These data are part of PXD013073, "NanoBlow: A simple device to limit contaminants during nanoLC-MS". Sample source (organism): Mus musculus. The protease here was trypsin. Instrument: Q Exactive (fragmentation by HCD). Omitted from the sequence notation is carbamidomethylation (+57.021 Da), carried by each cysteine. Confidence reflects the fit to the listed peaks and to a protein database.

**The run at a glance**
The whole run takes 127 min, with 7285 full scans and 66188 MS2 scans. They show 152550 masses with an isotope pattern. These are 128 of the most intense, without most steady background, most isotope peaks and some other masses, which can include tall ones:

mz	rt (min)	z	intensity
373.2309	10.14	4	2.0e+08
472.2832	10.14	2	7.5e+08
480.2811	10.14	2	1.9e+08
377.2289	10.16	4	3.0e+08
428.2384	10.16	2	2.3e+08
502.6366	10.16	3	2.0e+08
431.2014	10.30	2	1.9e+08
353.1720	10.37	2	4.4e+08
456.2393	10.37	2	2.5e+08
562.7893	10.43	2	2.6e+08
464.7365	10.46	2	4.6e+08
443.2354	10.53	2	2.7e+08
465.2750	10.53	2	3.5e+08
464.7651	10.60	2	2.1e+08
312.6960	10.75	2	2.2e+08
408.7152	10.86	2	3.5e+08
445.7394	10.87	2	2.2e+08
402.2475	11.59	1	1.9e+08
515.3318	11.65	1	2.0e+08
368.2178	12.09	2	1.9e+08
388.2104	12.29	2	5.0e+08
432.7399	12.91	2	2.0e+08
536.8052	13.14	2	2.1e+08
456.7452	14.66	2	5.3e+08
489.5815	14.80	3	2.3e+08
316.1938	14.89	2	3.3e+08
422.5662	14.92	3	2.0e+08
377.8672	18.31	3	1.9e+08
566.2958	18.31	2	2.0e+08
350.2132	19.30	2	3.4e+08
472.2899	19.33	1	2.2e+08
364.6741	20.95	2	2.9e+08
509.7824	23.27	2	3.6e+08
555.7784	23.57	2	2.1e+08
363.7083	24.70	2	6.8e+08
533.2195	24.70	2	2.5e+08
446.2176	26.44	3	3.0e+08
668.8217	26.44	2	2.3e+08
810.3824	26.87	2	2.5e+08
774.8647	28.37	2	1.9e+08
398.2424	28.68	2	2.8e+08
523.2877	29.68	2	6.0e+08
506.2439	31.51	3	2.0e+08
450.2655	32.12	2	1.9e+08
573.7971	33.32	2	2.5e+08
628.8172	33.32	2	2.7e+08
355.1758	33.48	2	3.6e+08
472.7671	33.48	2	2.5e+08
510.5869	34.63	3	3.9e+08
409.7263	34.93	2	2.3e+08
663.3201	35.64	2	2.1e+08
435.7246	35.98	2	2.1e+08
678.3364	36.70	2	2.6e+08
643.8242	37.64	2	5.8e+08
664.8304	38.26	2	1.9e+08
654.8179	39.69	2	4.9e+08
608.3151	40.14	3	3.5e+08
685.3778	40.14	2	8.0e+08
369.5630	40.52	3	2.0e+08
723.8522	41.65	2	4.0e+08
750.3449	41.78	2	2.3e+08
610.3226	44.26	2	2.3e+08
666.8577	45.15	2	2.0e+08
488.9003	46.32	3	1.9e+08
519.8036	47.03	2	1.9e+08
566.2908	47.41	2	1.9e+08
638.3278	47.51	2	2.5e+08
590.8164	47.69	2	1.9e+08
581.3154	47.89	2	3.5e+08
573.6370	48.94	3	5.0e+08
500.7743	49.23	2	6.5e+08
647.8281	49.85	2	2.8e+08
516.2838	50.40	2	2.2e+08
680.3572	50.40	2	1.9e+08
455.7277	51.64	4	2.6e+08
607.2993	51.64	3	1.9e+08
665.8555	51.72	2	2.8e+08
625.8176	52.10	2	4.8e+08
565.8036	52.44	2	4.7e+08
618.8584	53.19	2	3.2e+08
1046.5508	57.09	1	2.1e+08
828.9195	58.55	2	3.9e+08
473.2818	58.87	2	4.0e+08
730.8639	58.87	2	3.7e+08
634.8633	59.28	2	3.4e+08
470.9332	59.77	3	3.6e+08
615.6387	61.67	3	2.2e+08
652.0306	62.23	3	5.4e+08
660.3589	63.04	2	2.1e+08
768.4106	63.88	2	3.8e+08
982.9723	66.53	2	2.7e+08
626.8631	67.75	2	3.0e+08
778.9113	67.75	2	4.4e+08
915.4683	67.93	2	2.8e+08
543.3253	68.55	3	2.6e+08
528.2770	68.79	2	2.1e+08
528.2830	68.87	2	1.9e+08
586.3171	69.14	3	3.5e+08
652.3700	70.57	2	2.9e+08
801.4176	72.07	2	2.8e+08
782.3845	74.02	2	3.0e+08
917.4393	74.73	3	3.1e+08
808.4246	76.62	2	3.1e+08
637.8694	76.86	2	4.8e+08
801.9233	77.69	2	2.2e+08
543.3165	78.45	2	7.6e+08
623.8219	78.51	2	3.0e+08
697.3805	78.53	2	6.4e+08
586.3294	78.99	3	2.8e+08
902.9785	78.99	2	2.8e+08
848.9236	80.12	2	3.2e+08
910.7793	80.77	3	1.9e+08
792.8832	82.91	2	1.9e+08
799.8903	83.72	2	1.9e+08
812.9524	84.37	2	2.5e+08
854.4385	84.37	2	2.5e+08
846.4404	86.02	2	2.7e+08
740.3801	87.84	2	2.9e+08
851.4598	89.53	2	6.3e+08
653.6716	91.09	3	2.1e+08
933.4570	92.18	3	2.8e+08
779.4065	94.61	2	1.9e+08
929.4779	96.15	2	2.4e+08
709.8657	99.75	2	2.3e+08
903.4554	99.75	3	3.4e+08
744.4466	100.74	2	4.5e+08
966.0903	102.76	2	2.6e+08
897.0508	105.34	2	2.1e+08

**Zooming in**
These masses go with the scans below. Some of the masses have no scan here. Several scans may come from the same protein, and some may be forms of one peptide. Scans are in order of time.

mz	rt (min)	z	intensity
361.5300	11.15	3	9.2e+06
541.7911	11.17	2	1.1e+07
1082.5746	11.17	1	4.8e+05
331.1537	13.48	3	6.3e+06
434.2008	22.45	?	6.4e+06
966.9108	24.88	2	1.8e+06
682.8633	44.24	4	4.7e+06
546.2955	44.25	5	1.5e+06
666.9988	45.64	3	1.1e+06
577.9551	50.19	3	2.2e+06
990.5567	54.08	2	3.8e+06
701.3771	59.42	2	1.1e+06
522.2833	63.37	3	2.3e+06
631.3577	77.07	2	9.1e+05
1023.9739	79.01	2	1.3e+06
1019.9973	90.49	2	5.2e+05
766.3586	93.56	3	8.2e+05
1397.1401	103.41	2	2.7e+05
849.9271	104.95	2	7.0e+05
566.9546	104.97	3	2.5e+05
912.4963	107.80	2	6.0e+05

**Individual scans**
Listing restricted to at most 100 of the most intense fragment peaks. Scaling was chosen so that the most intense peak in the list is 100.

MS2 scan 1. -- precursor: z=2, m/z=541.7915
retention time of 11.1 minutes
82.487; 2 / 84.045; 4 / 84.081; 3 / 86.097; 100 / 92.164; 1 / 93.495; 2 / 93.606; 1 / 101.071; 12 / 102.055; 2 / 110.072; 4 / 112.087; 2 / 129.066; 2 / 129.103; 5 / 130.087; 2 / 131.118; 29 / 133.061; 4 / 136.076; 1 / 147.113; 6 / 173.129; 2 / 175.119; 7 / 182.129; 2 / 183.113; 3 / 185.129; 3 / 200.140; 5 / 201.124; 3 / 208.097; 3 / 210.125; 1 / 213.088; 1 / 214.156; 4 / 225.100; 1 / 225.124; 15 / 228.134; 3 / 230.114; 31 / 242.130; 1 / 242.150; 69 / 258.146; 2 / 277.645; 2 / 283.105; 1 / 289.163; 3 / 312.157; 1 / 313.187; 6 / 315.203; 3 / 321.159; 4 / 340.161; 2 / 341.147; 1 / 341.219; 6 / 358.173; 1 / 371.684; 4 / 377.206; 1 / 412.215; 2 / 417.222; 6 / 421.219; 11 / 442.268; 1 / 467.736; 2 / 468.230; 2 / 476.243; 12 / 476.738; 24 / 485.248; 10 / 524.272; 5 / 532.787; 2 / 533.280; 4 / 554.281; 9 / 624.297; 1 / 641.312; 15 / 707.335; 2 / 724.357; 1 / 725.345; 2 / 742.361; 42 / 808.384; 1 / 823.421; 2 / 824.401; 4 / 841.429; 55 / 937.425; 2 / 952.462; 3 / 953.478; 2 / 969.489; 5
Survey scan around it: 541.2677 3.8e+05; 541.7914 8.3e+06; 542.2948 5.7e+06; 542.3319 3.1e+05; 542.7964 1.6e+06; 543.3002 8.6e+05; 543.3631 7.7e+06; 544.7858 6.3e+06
Likeliest peptide: IQVTSHQNR
Match confidence: firm, 99%
Source protein: Ubiquitin-like modifier-activating enzyme 1 (Uba1, Q02053)
Fragment annotation: 86.097 Imm-L/I; 242.150 b2; 841.429 y7; 742.361 y6; 476.738 y8-NH3^2; 225.124 b2-NH3; 641.312 y5; 101.071 Imm-Q; 476.243 y8-H2O^2; 421.219 y7^2; 485.248 y8^2; 554.281 y4; 175.119 y1; 341.219 b3; 417.222 y3; 200.140 int QV-CO; 969.489 y8; 214.156 a2; 371.684 y6^2; 321.159 y5^2; 110.072 Imm-H; 84.045 Imm-Q-NH3; 824.401 y7-NH3; 533.280 precursor-NH3^2; 289.163 y2; 228.134 int QV; 952.462 y8-NH3; 183.113 int VT-H2O; 201.124 int VT; 277.645 y4^2; 532.787 precursor-H2O^2; 173.129 int VT-CO; 112.087 Imm-R-NH3; 823.421 y7-H2O; 412.215 y7-H2O^2; 312.157 y5-H2O^2; 225.100 int SH; 724.357 y6-H2O; 442.268 b4

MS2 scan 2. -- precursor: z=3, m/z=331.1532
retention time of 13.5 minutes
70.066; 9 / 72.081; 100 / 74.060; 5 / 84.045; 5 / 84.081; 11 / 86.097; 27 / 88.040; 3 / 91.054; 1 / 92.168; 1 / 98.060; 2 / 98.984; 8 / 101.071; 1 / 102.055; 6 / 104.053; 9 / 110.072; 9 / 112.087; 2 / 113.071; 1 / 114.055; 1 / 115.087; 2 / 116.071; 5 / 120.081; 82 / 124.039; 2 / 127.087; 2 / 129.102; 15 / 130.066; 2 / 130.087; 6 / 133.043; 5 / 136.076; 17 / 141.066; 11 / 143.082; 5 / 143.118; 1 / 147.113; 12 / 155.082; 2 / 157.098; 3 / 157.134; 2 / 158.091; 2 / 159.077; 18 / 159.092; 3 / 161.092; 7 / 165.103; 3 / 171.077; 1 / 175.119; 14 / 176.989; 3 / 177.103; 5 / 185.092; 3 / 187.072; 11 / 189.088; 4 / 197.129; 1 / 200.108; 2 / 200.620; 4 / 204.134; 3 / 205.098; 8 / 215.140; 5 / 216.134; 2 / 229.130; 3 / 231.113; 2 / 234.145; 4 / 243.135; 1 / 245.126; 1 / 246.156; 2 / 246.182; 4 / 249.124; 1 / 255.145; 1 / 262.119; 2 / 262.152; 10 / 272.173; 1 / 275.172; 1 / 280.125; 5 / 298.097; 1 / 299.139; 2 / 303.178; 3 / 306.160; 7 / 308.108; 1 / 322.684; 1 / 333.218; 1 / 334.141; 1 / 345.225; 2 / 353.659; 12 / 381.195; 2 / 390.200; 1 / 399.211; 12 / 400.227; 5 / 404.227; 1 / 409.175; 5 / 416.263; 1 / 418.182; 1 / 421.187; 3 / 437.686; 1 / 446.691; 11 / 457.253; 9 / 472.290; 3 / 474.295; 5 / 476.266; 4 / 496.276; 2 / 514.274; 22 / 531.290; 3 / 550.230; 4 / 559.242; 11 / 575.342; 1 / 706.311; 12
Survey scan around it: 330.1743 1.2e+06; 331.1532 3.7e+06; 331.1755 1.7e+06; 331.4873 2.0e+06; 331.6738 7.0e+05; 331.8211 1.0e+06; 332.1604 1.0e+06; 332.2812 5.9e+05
Likeliest peptide: VGEFCHSR
Match confidence: firm, 99%
Source protein: Ubiquitin-like modifier-activating enzyme 1 (Uba1, Q02053)
Fragment annotation: 72.081 Imm-V; 120.081 Imm-F; 159.077 int GE-CO; 129.102 a2; 175.119 y1; 706.311 y5; 399.211 y3; 353.659 y5^2; 559.242 y4; 446.691 y7^2; 187.072 int GE; 262.152 y2; 110.072 Imm-H; 102.055 Imm-E; 84.045 Imm-E-H2O; 280.125 y4^2; 133.043 Imm-C(cam); 157.098 b2; 112.087 Imm-R-NH3; 200.108 y3^2; 158.091 y1-NH3; 437.686 y7-H2O^2; 334.141 int GEF; 245.126 y2-NH3; 298.097 int CH; 418.182 y6^2; 308.108 int FC

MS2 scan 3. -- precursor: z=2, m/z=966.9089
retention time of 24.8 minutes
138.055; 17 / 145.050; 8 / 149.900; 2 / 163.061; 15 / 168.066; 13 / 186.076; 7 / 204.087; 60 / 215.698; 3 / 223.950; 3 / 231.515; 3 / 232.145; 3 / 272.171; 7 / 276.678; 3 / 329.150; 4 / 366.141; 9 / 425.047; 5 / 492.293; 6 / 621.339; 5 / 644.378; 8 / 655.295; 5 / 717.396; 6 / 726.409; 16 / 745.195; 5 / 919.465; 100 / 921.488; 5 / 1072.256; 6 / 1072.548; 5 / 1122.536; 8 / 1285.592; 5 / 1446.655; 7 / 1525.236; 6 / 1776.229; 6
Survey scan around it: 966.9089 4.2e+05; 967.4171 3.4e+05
Likeliest peptide: not identified

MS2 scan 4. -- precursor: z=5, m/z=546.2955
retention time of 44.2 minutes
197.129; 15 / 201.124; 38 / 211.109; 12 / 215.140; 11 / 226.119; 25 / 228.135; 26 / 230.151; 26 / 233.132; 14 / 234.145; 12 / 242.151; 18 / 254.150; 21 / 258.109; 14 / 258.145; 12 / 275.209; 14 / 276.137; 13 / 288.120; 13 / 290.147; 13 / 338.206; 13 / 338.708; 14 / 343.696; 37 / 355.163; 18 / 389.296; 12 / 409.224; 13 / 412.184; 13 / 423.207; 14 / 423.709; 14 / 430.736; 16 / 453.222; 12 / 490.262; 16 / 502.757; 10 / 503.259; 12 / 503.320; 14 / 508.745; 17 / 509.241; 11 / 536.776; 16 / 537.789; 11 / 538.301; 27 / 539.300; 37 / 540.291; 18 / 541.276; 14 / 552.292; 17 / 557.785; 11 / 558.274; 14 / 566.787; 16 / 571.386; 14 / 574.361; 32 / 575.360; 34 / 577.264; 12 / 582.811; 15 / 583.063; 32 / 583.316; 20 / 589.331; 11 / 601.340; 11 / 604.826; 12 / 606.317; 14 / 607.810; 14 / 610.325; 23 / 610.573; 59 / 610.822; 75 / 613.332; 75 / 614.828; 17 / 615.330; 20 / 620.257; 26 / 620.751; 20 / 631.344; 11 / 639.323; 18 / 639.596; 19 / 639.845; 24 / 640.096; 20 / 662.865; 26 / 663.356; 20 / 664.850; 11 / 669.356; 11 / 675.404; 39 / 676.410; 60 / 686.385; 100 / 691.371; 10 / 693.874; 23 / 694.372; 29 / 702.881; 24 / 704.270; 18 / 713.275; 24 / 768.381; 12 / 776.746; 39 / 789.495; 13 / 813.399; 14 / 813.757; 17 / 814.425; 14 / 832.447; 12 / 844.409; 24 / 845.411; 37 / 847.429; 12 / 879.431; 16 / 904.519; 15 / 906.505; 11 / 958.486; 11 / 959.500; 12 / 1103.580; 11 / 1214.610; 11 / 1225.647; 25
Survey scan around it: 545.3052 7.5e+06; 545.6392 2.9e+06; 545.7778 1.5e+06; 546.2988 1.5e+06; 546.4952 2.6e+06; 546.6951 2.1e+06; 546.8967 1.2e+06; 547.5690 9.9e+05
Likeliest peptide: ATVQGAQHVFQHVVPQEGKPVTNQK
Match confidence: good, 90%
Source protein: Bleomycin hydrolase (Blmh, Q8R016)
Fragment annotation: 686.385 y6; 613.332 y11^2; 776.746 y21^3; 343.696 y6^2; 662.865 y12^2; 1225.647 y11; 254.150 b3-H2O; 355.163 int PQE; 490.262 y4; 409.224 y11^3; 412.184 int PQEG; 258.145 y2-NH3; 589.331 y5; 669.356 y6-NH3; 691.371 y18^3

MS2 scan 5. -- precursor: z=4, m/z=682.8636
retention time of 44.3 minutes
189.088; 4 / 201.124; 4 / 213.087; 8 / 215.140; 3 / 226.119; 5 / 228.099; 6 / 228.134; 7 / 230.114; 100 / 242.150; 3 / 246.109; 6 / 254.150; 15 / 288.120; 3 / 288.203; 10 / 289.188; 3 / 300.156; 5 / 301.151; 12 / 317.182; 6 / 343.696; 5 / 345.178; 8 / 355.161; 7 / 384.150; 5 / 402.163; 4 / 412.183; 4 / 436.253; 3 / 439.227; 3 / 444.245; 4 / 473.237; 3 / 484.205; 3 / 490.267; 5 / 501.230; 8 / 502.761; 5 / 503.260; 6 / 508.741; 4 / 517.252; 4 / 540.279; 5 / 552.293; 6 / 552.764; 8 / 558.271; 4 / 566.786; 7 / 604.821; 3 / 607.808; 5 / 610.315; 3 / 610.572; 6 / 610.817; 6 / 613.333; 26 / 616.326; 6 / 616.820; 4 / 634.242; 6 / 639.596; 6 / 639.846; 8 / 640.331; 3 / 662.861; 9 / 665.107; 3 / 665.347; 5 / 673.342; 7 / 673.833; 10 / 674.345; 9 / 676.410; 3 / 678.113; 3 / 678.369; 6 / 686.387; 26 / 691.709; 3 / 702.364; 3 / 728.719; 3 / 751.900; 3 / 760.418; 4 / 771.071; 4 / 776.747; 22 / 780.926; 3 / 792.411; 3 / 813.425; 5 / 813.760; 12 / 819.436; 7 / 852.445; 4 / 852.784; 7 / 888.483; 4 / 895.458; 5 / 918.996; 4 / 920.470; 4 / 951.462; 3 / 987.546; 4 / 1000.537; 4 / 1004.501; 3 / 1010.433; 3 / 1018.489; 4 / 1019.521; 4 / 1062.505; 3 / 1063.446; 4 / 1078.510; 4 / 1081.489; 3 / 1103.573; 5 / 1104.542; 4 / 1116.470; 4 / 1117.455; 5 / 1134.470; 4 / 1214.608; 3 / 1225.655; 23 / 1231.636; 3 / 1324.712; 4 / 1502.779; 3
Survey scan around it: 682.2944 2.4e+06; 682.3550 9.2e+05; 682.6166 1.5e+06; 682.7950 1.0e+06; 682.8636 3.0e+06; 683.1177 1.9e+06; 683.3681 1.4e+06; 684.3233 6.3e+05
Likeliest peptide: ATVQGAQHVFQHVVPQEGKPVTNQK as its M+1 isotope
Match confidence: good, 90%
Source protein: Bleomycin hydrolase (Blmh, Q8R016)
Fragment annotation: 686.387 y6; 613.333 y11^2; 1225.655 y11; 776.747 y21^3; 254.150 b3-H2O; 662.861 y12^2; 639.846 y23^4 13C; 819.436 y22^3; 852.784 y23^3 13C; 355.161 int PQE; 678.369 precursor-NH3^4; 639.596 y23^4; 540.279 int PQEGK; 343.696 y6^2; 490.267 y4; 412.183 int PQEG; 852.445 y23^3; 920.470 b17-NH3^2; 1000.537 y9; 1324.712 y12; 702.364 b13^2; 473.237 y4-NH3; 780.926 y14^2; 1502.779 b14; 678.113 precursor-H2O^4; 604.821 y11-NH3^2; 436.253 y8^2; 439.227 b5-H2O; 751.900 b14^2

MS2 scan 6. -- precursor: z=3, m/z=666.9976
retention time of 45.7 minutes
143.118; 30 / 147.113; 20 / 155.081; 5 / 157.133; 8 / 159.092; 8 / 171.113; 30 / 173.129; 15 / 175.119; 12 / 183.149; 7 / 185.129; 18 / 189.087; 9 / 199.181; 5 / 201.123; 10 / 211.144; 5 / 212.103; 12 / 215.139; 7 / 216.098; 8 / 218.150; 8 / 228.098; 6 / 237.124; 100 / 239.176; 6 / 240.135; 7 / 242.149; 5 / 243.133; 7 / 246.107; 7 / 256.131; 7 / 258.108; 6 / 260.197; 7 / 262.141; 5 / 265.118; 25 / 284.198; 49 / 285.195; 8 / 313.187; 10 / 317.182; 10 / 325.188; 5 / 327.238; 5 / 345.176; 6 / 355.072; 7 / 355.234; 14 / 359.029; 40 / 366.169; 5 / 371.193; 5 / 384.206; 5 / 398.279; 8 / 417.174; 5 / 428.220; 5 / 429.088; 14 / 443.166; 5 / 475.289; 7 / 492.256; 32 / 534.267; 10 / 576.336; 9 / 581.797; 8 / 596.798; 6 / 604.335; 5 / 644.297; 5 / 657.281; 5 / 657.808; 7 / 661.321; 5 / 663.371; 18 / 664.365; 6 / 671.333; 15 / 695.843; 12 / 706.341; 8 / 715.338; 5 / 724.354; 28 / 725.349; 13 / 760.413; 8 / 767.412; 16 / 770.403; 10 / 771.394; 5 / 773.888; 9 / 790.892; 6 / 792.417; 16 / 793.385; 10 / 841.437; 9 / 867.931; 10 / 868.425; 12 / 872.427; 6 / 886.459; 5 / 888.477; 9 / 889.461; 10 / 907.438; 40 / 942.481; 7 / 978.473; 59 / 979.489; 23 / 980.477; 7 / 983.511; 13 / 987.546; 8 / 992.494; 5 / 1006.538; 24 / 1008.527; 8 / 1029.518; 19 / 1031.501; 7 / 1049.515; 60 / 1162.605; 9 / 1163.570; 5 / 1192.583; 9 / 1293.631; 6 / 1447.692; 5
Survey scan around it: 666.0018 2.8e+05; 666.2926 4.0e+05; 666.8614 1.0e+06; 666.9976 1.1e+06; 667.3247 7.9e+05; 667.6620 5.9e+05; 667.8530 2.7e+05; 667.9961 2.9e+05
Likeliest peptide: TYTSVGPTYSTAVHNCLK
Match confidence: firm, 99%
Source protein: Dual specificity calcium/calmodulin-dependent 3',5'-cyclic nucleotide phosphodiesterase 1B (Pde1b, Q01065)
Fragment annotation: 237.124 a2; 724.354 y13^2; 265.118 b2; 147.113 y1; 1029.518 y9; 671.333 y5; 868.425 y16^2 13C; 695.843 y12^2; 770.403 y6; 534.267 y4; 867.931 y16^2; 841.437 y7; 1192.583 y10; 773.888 y14^2; 706.341 b7; 260.197 y2; 942.481 y8; 256.131 int GPT; 345.176 int TSVG; 596.798 y10^2; 1293.631 y11; 661.321 precursor-NH3^3; 366.169 b3; 1447.692 y13
Further peaks fit a co-eluting peptide: GILAADESTGSIAK/2 at m/z 666.86, with 171.113 b2; 218.150 y2; 284.198 b3; 355.234 b4; 475.289 y5; 576.336 y6; 663.371 y7; 792.417 y8; 907.438 y9; 978.473 y10; 1049.515 y11; 1162.605 y12

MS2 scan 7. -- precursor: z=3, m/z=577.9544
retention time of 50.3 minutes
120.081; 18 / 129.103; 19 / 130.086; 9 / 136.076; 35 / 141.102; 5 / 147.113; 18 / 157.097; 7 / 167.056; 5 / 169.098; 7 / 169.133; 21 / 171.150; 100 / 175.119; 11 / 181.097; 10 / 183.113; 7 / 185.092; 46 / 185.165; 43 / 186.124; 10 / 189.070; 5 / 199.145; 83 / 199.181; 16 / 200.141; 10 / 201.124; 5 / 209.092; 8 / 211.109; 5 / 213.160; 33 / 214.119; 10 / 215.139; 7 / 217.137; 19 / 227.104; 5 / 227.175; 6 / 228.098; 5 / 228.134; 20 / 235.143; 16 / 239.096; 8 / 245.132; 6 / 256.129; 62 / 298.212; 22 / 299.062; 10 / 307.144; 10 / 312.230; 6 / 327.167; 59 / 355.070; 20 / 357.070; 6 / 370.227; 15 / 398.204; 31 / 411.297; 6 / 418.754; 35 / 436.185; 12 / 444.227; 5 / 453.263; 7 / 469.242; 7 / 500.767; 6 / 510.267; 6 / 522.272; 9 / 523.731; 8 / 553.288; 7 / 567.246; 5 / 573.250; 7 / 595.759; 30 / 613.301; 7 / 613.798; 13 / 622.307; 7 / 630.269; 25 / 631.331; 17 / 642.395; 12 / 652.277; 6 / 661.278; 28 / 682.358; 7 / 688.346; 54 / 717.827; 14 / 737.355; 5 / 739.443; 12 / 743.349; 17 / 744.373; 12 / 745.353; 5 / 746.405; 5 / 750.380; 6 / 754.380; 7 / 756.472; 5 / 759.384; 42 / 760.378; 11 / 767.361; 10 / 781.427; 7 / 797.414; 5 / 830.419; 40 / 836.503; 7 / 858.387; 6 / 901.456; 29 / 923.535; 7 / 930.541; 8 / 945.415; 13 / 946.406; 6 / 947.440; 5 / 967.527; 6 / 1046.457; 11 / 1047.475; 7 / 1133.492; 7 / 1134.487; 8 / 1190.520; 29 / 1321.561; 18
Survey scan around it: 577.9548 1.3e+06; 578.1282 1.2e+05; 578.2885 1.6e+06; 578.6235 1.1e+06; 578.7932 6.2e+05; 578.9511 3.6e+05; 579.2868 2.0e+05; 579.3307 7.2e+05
Likeliest peptide: VVVLMGSTSDLGHCEK
Match confidence: firm, 99%
Source protein: Bifunctional phosphoribosylaminoimidazole carboxylase/phosphoribosylaminoimidazole succinocarboxamide synthetase (Paics, Q9DCL9)
Fragment annotation: 171.150 a2; 199.145 b2; 595.759 y11^2; 1190.520 y11; 661.278 y12^2; 630.269 y5; 298.212 b3; 129.103 y1-H2O; 147.113 y1; 1321.561 y12; 743.349 y6; 717.827 y13^2; 945.415 y8; 436.185 y3; 1046.457 y9; 767.361 y14^2; 130.086 y1-NH3; 523.731 y9^2; 1134.487 y10 13C; 1133.492 y10; 573.250 y4; 411.297 b4; 312.230 int VVL; 858.387 y7; 652.277 y12-H2O^2; 567.246 y10^2

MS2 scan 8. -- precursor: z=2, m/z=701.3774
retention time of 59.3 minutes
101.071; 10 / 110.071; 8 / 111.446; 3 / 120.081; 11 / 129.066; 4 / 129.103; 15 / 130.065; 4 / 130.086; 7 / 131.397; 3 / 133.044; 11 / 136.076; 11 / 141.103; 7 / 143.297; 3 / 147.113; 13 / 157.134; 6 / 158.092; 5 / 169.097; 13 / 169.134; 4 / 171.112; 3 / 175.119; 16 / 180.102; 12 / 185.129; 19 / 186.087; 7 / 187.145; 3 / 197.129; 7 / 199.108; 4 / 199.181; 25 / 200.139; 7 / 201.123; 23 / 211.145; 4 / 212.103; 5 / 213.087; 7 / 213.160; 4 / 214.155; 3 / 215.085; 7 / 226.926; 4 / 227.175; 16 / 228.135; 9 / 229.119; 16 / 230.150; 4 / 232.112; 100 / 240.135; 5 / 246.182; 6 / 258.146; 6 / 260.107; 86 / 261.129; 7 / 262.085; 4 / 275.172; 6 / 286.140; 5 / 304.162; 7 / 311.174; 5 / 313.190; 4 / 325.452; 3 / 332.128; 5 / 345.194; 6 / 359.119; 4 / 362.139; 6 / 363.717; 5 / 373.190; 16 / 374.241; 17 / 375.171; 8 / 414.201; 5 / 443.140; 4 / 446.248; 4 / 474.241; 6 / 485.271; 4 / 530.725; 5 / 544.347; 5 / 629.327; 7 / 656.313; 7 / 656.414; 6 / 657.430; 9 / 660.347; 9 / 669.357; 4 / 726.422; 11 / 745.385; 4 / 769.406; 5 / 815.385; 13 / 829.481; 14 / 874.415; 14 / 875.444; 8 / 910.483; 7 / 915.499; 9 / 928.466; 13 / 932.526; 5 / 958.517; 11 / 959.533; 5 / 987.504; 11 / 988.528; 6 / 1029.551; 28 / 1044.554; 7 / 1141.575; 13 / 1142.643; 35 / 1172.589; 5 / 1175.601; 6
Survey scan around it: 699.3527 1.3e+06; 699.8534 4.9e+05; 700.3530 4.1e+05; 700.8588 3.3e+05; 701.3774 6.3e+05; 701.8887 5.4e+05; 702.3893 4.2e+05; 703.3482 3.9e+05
Likeliest peptide: CVIAEGDLGIVQK
Match confidence: firm, 99%
Source protein: 3'(2'),5'-bisphosphate nucleotidase 1 (Bpnt1, Q9Z0S1)
Fragment annotation: 232.112 a2; 260.107 b2; 1142.643 y11; 1029.551 y10; 374.241 y3; 373.190 b3; 129.103 y1-H2O; 829.481 y8; 147.113 y1; 958.517 y9; 133.044 a1; 101.071 Imm-Q; 657.430 y6; 130.086 y1-NH3; 275.172 y2; 345.194 a3; 258.146 y2-NH3; 286.140 int GDL; 544.347 y5

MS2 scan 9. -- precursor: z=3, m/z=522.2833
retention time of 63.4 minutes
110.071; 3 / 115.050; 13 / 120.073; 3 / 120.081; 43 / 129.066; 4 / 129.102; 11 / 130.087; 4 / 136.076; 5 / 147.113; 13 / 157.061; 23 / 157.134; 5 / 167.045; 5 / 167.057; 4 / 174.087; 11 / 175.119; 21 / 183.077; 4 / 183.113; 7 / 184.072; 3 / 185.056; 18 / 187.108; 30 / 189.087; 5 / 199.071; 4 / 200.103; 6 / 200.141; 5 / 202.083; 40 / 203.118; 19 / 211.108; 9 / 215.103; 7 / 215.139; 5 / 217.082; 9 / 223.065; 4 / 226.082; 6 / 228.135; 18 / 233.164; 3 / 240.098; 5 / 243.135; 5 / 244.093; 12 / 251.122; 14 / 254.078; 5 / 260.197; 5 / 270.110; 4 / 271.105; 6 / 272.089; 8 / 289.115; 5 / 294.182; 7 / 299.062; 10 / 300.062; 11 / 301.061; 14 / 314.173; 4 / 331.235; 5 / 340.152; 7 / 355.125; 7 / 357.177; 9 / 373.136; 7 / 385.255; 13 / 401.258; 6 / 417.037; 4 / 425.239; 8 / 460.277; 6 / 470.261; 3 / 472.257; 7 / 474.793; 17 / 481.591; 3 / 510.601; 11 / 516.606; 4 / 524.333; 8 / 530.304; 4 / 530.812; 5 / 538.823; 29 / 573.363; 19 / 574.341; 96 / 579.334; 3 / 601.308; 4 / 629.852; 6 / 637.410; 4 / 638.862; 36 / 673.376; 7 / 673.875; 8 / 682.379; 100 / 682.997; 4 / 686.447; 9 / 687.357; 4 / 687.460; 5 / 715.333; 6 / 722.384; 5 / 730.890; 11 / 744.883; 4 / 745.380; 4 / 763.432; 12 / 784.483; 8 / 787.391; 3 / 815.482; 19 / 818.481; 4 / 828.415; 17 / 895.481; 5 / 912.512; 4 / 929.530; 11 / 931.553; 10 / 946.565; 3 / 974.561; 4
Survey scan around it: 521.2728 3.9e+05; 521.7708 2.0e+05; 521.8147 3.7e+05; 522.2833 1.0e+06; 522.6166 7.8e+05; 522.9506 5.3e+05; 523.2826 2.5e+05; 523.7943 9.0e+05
Likeliest peptide: SNSEAQFFLRPLR
Match confidence: firm, 99%
Source protein: Contactin-associated protein 1 (Cntnap1, O54991)
Fragment annotation: 682.379 y11^2; 574.341 y9^2; 120.081 Imm-F; 202.083 b2; 638.862 y10^2; 538.823 y8^2; 175.119 y1; 185.056 b2-NH3; 474.793 y7^2; 385.255 y3; 730.890 y12-NH3^2; 174.087 a2; 931.553 y7-NH3; 217.082 int SE; 272.089 b3-NH3; 784.483 y6-NH3; 673.875 y11-H2O^2 13C; 524.333 y4-NH3; 673.376 y11-H2O^2; 629.852 y10-H2O^2; 271.105 b3-H2O; 200.103 int AQ; 401.258 y6^2; 289.115 b3; 189.087 int SE-CO; 199.071 int SE-H2O; 516.606 precursor-NH3^3; 530.304 y8-NH3^2; 637.410 y5-NH3; 184.072 b2-H2O

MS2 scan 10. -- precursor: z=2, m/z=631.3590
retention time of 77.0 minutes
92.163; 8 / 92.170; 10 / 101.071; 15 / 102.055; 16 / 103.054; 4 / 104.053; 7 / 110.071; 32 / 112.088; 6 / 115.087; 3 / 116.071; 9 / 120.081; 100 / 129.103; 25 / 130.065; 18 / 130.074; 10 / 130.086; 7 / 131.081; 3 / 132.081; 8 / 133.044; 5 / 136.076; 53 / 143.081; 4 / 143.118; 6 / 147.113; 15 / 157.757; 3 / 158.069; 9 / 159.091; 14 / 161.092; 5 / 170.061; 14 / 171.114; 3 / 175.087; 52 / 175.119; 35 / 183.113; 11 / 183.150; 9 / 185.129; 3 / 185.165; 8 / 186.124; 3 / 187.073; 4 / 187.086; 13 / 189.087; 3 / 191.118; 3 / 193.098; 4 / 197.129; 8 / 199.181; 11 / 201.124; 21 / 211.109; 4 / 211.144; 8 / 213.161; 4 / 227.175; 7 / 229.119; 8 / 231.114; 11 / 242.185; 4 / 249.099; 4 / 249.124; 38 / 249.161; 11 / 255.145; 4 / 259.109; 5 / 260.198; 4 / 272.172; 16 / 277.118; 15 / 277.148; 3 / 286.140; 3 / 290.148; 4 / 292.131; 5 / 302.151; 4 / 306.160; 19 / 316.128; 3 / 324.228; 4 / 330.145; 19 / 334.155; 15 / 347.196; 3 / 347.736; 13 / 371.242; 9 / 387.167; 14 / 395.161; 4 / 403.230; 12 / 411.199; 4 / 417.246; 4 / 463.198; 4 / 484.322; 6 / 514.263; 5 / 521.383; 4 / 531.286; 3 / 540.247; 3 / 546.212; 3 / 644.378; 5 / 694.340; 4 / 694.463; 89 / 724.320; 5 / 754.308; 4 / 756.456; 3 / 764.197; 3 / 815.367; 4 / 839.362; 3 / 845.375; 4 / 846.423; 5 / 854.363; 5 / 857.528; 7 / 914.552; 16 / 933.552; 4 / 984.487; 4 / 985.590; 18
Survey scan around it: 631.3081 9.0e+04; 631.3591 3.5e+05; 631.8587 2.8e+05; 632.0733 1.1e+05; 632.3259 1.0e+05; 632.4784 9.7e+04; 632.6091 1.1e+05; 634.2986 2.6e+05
Likeliest peptide: EFAGYPLLVPR
Match confidence: firm, 99%
Source protein: Protein phosphatase 1 regulatory subunit 29 (Elfn2, Q68FM6)
Fragment annotation: 120.081 Imm-F; 694.463 y6; 136.076 Imm-Y; 249.124 a2; 175.119 y1; 330.145 b3-H2O; 985.590 y9; 272.172 y2; 914.552 y8; 102.055 a1; 277.118 b2; 387.167 b4-H2O; 347.736 y6^2; 199.181 int LL-CO; 371.242 y3; 183.150 int PL-CO; 197.129 int VP; 211.144 int PL; 185.165 int LV-CO; 857.528 y7; 227.175 int LL; 112.088 Imm-R-NH3; 484.322 y4; 259.109 b2-H2O; 292.131 int AGY; 255.145 y2-NH3; 324.228 int PLL; 213.161 int LV

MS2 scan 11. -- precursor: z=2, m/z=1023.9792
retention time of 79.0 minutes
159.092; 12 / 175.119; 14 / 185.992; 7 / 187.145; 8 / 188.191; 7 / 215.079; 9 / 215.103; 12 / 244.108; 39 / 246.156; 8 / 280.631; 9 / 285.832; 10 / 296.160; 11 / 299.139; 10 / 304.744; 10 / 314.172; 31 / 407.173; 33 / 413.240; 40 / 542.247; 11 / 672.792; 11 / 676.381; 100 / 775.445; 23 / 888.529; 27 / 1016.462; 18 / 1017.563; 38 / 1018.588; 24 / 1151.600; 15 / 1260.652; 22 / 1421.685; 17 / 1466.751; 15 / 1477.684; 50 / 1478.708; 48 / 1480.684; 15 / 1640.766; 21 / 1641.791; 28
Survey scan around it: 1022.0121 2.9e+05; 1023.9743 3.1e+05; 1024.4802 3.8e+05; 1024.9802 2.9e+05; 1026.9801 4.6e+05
Likeliest peptide: WGYYGCNEELVGPLYAR
Match confidence: firm, 99%
Source protein: Contactin-associated protein 1 (Cntnap1, O54991)
Fragment annotation: 676.381 y6; 1477.684 y13; 244.108 b2; 1017.563 y9; 407.173 b3; 888.529 y8; 775.445 y7; 1260.652 y11; 1640.766 y14; 175.119 y1; 159.092 Imm-W; 246.156 y2

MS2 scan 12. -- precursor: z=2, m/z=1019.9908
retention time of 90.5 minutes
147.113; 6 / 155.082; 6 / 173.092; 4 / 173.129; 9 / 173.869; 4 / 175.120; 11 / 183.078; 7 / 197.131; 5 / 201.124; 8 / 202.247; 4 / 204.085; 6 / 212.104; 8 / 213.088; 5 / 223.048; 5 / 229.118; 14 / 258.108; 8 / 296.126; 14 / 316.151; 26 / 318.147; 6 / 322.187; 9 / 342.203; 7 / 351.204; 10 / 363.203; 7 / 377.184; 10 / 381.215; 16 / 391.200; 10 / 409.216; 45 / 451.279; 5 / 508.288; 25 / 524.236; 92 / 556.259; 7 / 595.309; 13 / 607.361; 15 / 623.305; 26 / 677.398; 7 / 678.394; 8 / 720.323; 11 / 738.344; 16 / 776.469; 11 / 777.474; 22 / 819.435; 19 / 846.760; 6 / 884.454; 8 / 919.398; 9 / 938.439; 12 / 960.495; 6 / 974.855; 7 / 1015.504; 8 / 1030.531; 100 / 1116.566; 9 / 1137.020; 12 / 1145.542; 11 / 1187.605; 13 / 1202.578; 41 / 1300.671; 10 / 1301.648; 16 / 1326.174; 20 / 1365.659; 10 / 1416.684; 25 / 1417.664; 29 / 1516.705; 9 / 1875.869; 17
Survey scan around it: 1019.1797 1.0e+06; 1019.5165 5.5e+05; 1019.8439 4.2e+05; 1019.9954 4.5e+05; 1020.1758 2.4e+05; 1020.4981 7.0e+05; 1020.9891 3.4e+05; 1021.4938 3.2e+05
Likeliest peptide: [Gln->pyro-Glu]-QPSLDVDVGDPNPDVVSFR
Match confidence: firm, 99%
Source protein: Dual specificity calcium/calmodulin-dependent 3',5'-cyclic nucleotide phosphodiesterase 1B (Pde1b, Q01065)
Fragment annotation: 1030.531 y9; 524.236 b5; 409.216 b4; 1202.578 y11; 316.151 int SLD; 623.305 b6; 508.288 y4; 1416.684 y13; 819.435 y7; 1301.648 y12; 381.215 a4; 607.361 y5; 296.126 b3; 229.118 int LD; 595.309 a6; 720.323 b7-H2O; 175.120 y1; 391.200 b4-H2O; 322.187 y2; 173.129 int SL-CO; 201.124 int SL; 212.104 int PN; 213.088 int DP

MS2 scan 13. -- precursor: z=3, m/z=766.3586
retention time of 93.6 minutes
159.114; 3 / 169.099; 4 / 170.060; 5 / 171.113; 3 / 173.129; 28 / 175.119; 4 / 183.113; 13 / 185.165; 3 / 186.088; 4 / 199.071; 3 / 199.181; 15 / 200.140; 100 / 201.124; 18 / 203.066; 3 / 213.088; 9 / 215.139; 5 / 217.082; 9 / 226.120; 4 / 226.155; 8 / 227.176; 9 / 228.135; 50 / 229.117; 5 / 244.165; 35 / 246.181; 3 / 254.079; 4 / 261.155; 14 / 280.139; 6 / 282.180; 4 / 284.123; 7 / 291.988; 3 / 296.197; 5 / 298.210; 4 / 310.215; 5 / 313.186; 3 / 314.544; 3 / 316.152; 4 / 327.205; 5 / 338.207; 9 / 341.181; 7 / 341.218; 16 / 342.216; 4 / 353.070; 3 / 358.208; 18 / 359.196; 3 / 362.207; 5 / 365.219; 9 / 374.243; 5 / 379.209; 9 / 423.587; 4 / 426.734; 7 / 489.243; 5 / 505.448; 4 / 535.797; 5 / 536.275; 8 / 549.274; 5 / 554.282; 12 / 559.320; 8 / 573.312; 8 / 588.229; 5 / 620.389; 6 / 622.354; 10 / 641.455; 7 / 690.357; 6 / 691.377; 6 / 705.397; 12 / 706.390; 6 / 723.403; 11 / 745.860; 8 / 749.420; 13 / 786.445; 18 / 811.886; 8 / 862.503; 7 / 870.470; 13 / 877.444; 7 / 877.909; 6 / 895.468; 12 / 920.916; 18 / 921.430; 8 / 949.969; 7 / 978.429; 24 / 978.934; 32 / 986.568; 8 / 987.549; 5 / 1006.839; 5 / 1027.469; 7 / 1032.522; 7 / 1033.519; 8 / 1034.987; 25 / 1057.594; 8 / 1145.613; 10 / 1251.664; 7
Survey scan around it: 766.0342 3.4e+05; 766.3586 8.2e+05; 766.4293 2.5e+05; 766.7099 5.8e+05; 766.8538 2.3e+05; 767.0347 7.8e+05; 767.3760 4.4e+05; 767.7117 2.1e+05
Likeliest peptide: NLIDSMDQEAFHGFSFVNPK as its M+1 isotope
Match confidence: good, 90%
Source protein: Protein kinase C delta type (Prkcd, P28867)
Fragment annotation: 200.140 a2; 228.135 b2; 244.165 y2; 978.934 y17^2 13C; 1034.987 y18^2; 978.429 y17^2; 920.916 y16^2; 358.208 y3; 341.218 b3; 895.468 y8; 1033.519 y9 13C; 745.860 y13-NH3^2; 226.155 y2-H2O; 811.886 y14^2; 341.181 y3-NH3; 877.444 y8-H2O; 1032.522 y9; 691.377 y6; 316.152 int IDS

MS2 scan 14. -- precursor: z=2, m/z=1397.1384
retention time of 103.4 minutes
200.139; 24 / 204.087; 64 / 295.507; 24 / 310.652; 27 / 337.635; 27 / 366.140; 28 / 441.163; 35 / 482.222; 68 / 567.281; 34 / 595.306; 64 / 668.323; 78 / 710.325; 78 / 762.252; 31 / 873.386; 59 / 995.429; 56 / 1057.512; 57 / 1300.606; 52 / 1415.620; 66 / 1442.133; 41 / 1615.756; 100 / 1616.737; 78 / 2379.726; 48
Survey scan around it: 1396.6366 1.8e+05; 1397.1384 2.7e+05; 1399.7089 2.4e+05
Likeliest peptide: unknown

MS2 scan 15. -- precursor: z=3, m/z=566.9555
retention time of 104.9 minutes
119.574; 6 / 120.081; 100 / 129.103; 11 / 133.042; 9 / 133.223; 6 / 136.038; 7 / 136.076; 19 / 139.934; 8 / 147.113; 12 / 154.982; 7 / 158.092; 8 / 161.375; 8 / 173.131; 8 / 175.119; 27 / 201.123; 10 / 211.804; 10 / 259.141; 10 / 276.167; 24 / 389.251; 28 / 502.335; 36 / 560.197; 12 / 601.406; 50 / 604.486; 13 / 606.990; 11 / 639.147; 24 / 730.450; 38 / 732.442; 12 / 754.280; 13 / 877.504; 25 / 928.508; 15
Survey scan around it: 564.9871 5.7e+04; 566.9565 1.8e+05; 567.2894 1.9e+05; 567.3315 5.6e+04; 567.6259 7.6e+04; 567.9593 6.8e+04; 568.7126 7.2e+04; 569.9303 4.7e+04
Likeliest peptide: LCCGLSMFEVILTR
Match confidence: firm, 99%
Source protein: Cytoplasmic FMR1-interacting protein 2 (Cyfip2, Q5SQX6) (or a close relative)
Fragment annotation: 120.081 Imm-F; 601.406 y5; 730.450 y6; 502.335 y4; 389.251 y3; 175.119 y1; 877.504 y7; 276.167 y2; 259.141 y2-NH3; 201.123 int LS; 133.042 Imm-C(cam); 158.092 y1-NH3

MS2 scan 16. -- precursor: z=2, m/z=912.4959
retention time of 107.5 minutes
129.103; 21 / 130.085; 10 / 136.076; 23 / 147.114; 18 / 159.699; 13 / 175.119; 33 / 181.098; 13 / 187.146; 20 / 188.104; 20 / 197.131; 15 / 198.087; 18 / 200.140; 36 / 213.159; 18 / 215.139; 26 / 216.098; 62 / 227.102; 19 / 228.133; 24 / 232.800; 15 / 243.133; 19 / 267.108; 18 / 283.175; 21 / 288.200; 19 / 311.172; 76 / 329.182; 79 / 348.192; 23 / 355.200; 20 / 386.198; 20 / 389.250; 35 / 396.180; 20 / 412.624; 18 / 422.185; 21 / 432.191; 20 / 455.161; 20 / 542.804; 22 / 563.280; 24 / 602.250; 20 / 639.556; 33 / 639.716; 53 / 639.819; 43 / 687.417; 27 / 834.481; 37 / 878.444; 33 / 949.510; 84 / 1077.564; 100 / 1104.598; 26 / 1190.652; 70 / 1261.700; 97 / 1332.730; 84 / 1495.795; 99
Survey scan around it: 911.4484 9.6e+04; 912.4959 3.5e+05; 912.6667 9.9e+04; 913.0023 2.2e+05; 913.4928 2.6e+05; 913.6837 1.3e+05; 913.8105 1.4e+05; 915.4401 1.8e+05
Likeliest peptide: NTIYAALQDFAQVTLR
Match confidence: firm, 99%
Source protein: Cytoplasmic FMR1-interacting protein 2 (Cyfip2, Q5SQX6)
Fragment annotation: 1077.564 y9; 1495.795 y13; 1261.700 y11; 1332.730 y12; 949.510 y8; 329.182 b3; 311.172 b3-H2O; 1190.652 y10; 216.098 b2; 834.481 y7; 200.140 int QV-CO; 389.250 y3; 175.119 y1; 687.417 y6; 215.139 int TI; 563.280 b5; 228.133 int QV; 136.076 Imm-Y; 348.192 int IYA; 187.146 int TI-CO; 188.104 a2; 288.200 y2; 198.087 b2-H2O

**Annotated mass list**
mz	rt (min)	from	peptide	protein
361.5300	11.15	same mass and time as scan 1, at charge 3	IQVTSHQNR	Uba1
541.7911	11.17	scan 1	IQVTSHQNR	Uba1
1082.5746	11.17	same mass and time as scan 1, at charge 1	IQVTSHQNR	Uba1
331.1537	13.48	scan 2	VGEFCHSR	Uba1
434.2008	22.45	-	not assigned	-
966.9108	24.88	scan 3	not assigned	-
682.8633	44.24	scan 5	ATVQGAQHVFQHVVPQEGKPVTNQK as its M+1 isotope	Blmh
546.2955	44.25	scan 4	ATVQGAQHVFQHVVPQEGKPVTNQK	Blmh
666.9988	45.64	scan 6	TYTSVGPTYSTAVHNCLK	Pde1b
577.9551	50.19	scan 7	VVVLMGSTSDLGHCEK	Paics
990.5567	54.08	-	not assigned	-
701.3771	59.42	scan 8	CVIAEGDLGIVQK	Bpnt1
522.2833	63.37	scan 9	SNSEAQFFLRPLR	Cntnap1
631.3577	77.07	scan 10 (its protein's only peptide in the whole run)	EFAGYPLLVPR	Elfn2 (rests on one peptide)
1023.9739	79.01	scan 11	WGYYGCNEELVGPLYAR	Cntnap1
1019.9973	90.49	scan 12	[Gln->pyro-Glu]-QPSLDVDVGDPNPDVVSFR	Pde1b
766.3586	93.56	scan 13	NLIDSMDQEAFHGFSFVNPK as its M+1 isotope	Prkcd
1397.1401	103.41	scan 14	not assigned	-
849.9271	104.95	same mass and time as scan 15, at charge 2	LCCGLSMFEVILTR	Cyfip2 (or a close relative)
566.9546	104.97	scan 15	LCCGLSMFEVILTR	Cyfip2 (or a close relative)
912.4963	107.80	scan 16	NTIYAALQDFAQVTLR	Cyfip2

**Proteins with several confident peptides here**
- Scans 1 and 2: 2 peptides of Ubiquitin-like modifier-activating enzyme 1 (Uba1, Q02053). These scans cover residues 175-182 and 543-551 of its 1058 residues.
- Scans 6 and 12: 2 peptides of Dual specificity calcium/calmodulin-dependent 3',5'-cyclic nucleotide phosphodiesterase 1B (Pde1b, Q01065). These scans cover residues 141-158 and 463-481 of its 535 residues.
- Scans 9 and 11: 2 peptides of Contactin-associated protein 1 (Cntnap1, O54991). These scans cover residues 21-37 and 766-778 of its 1385 residues.
- Scans 15 and 16: 2 peptides of Cytoplasmic FMR1-interacting protein 2 (Cyfip2, Q5SQX6). These scans cover residues 477-492 and 1085-1098 of its 1253 residues. 1 of the peptides could also come from a close relative.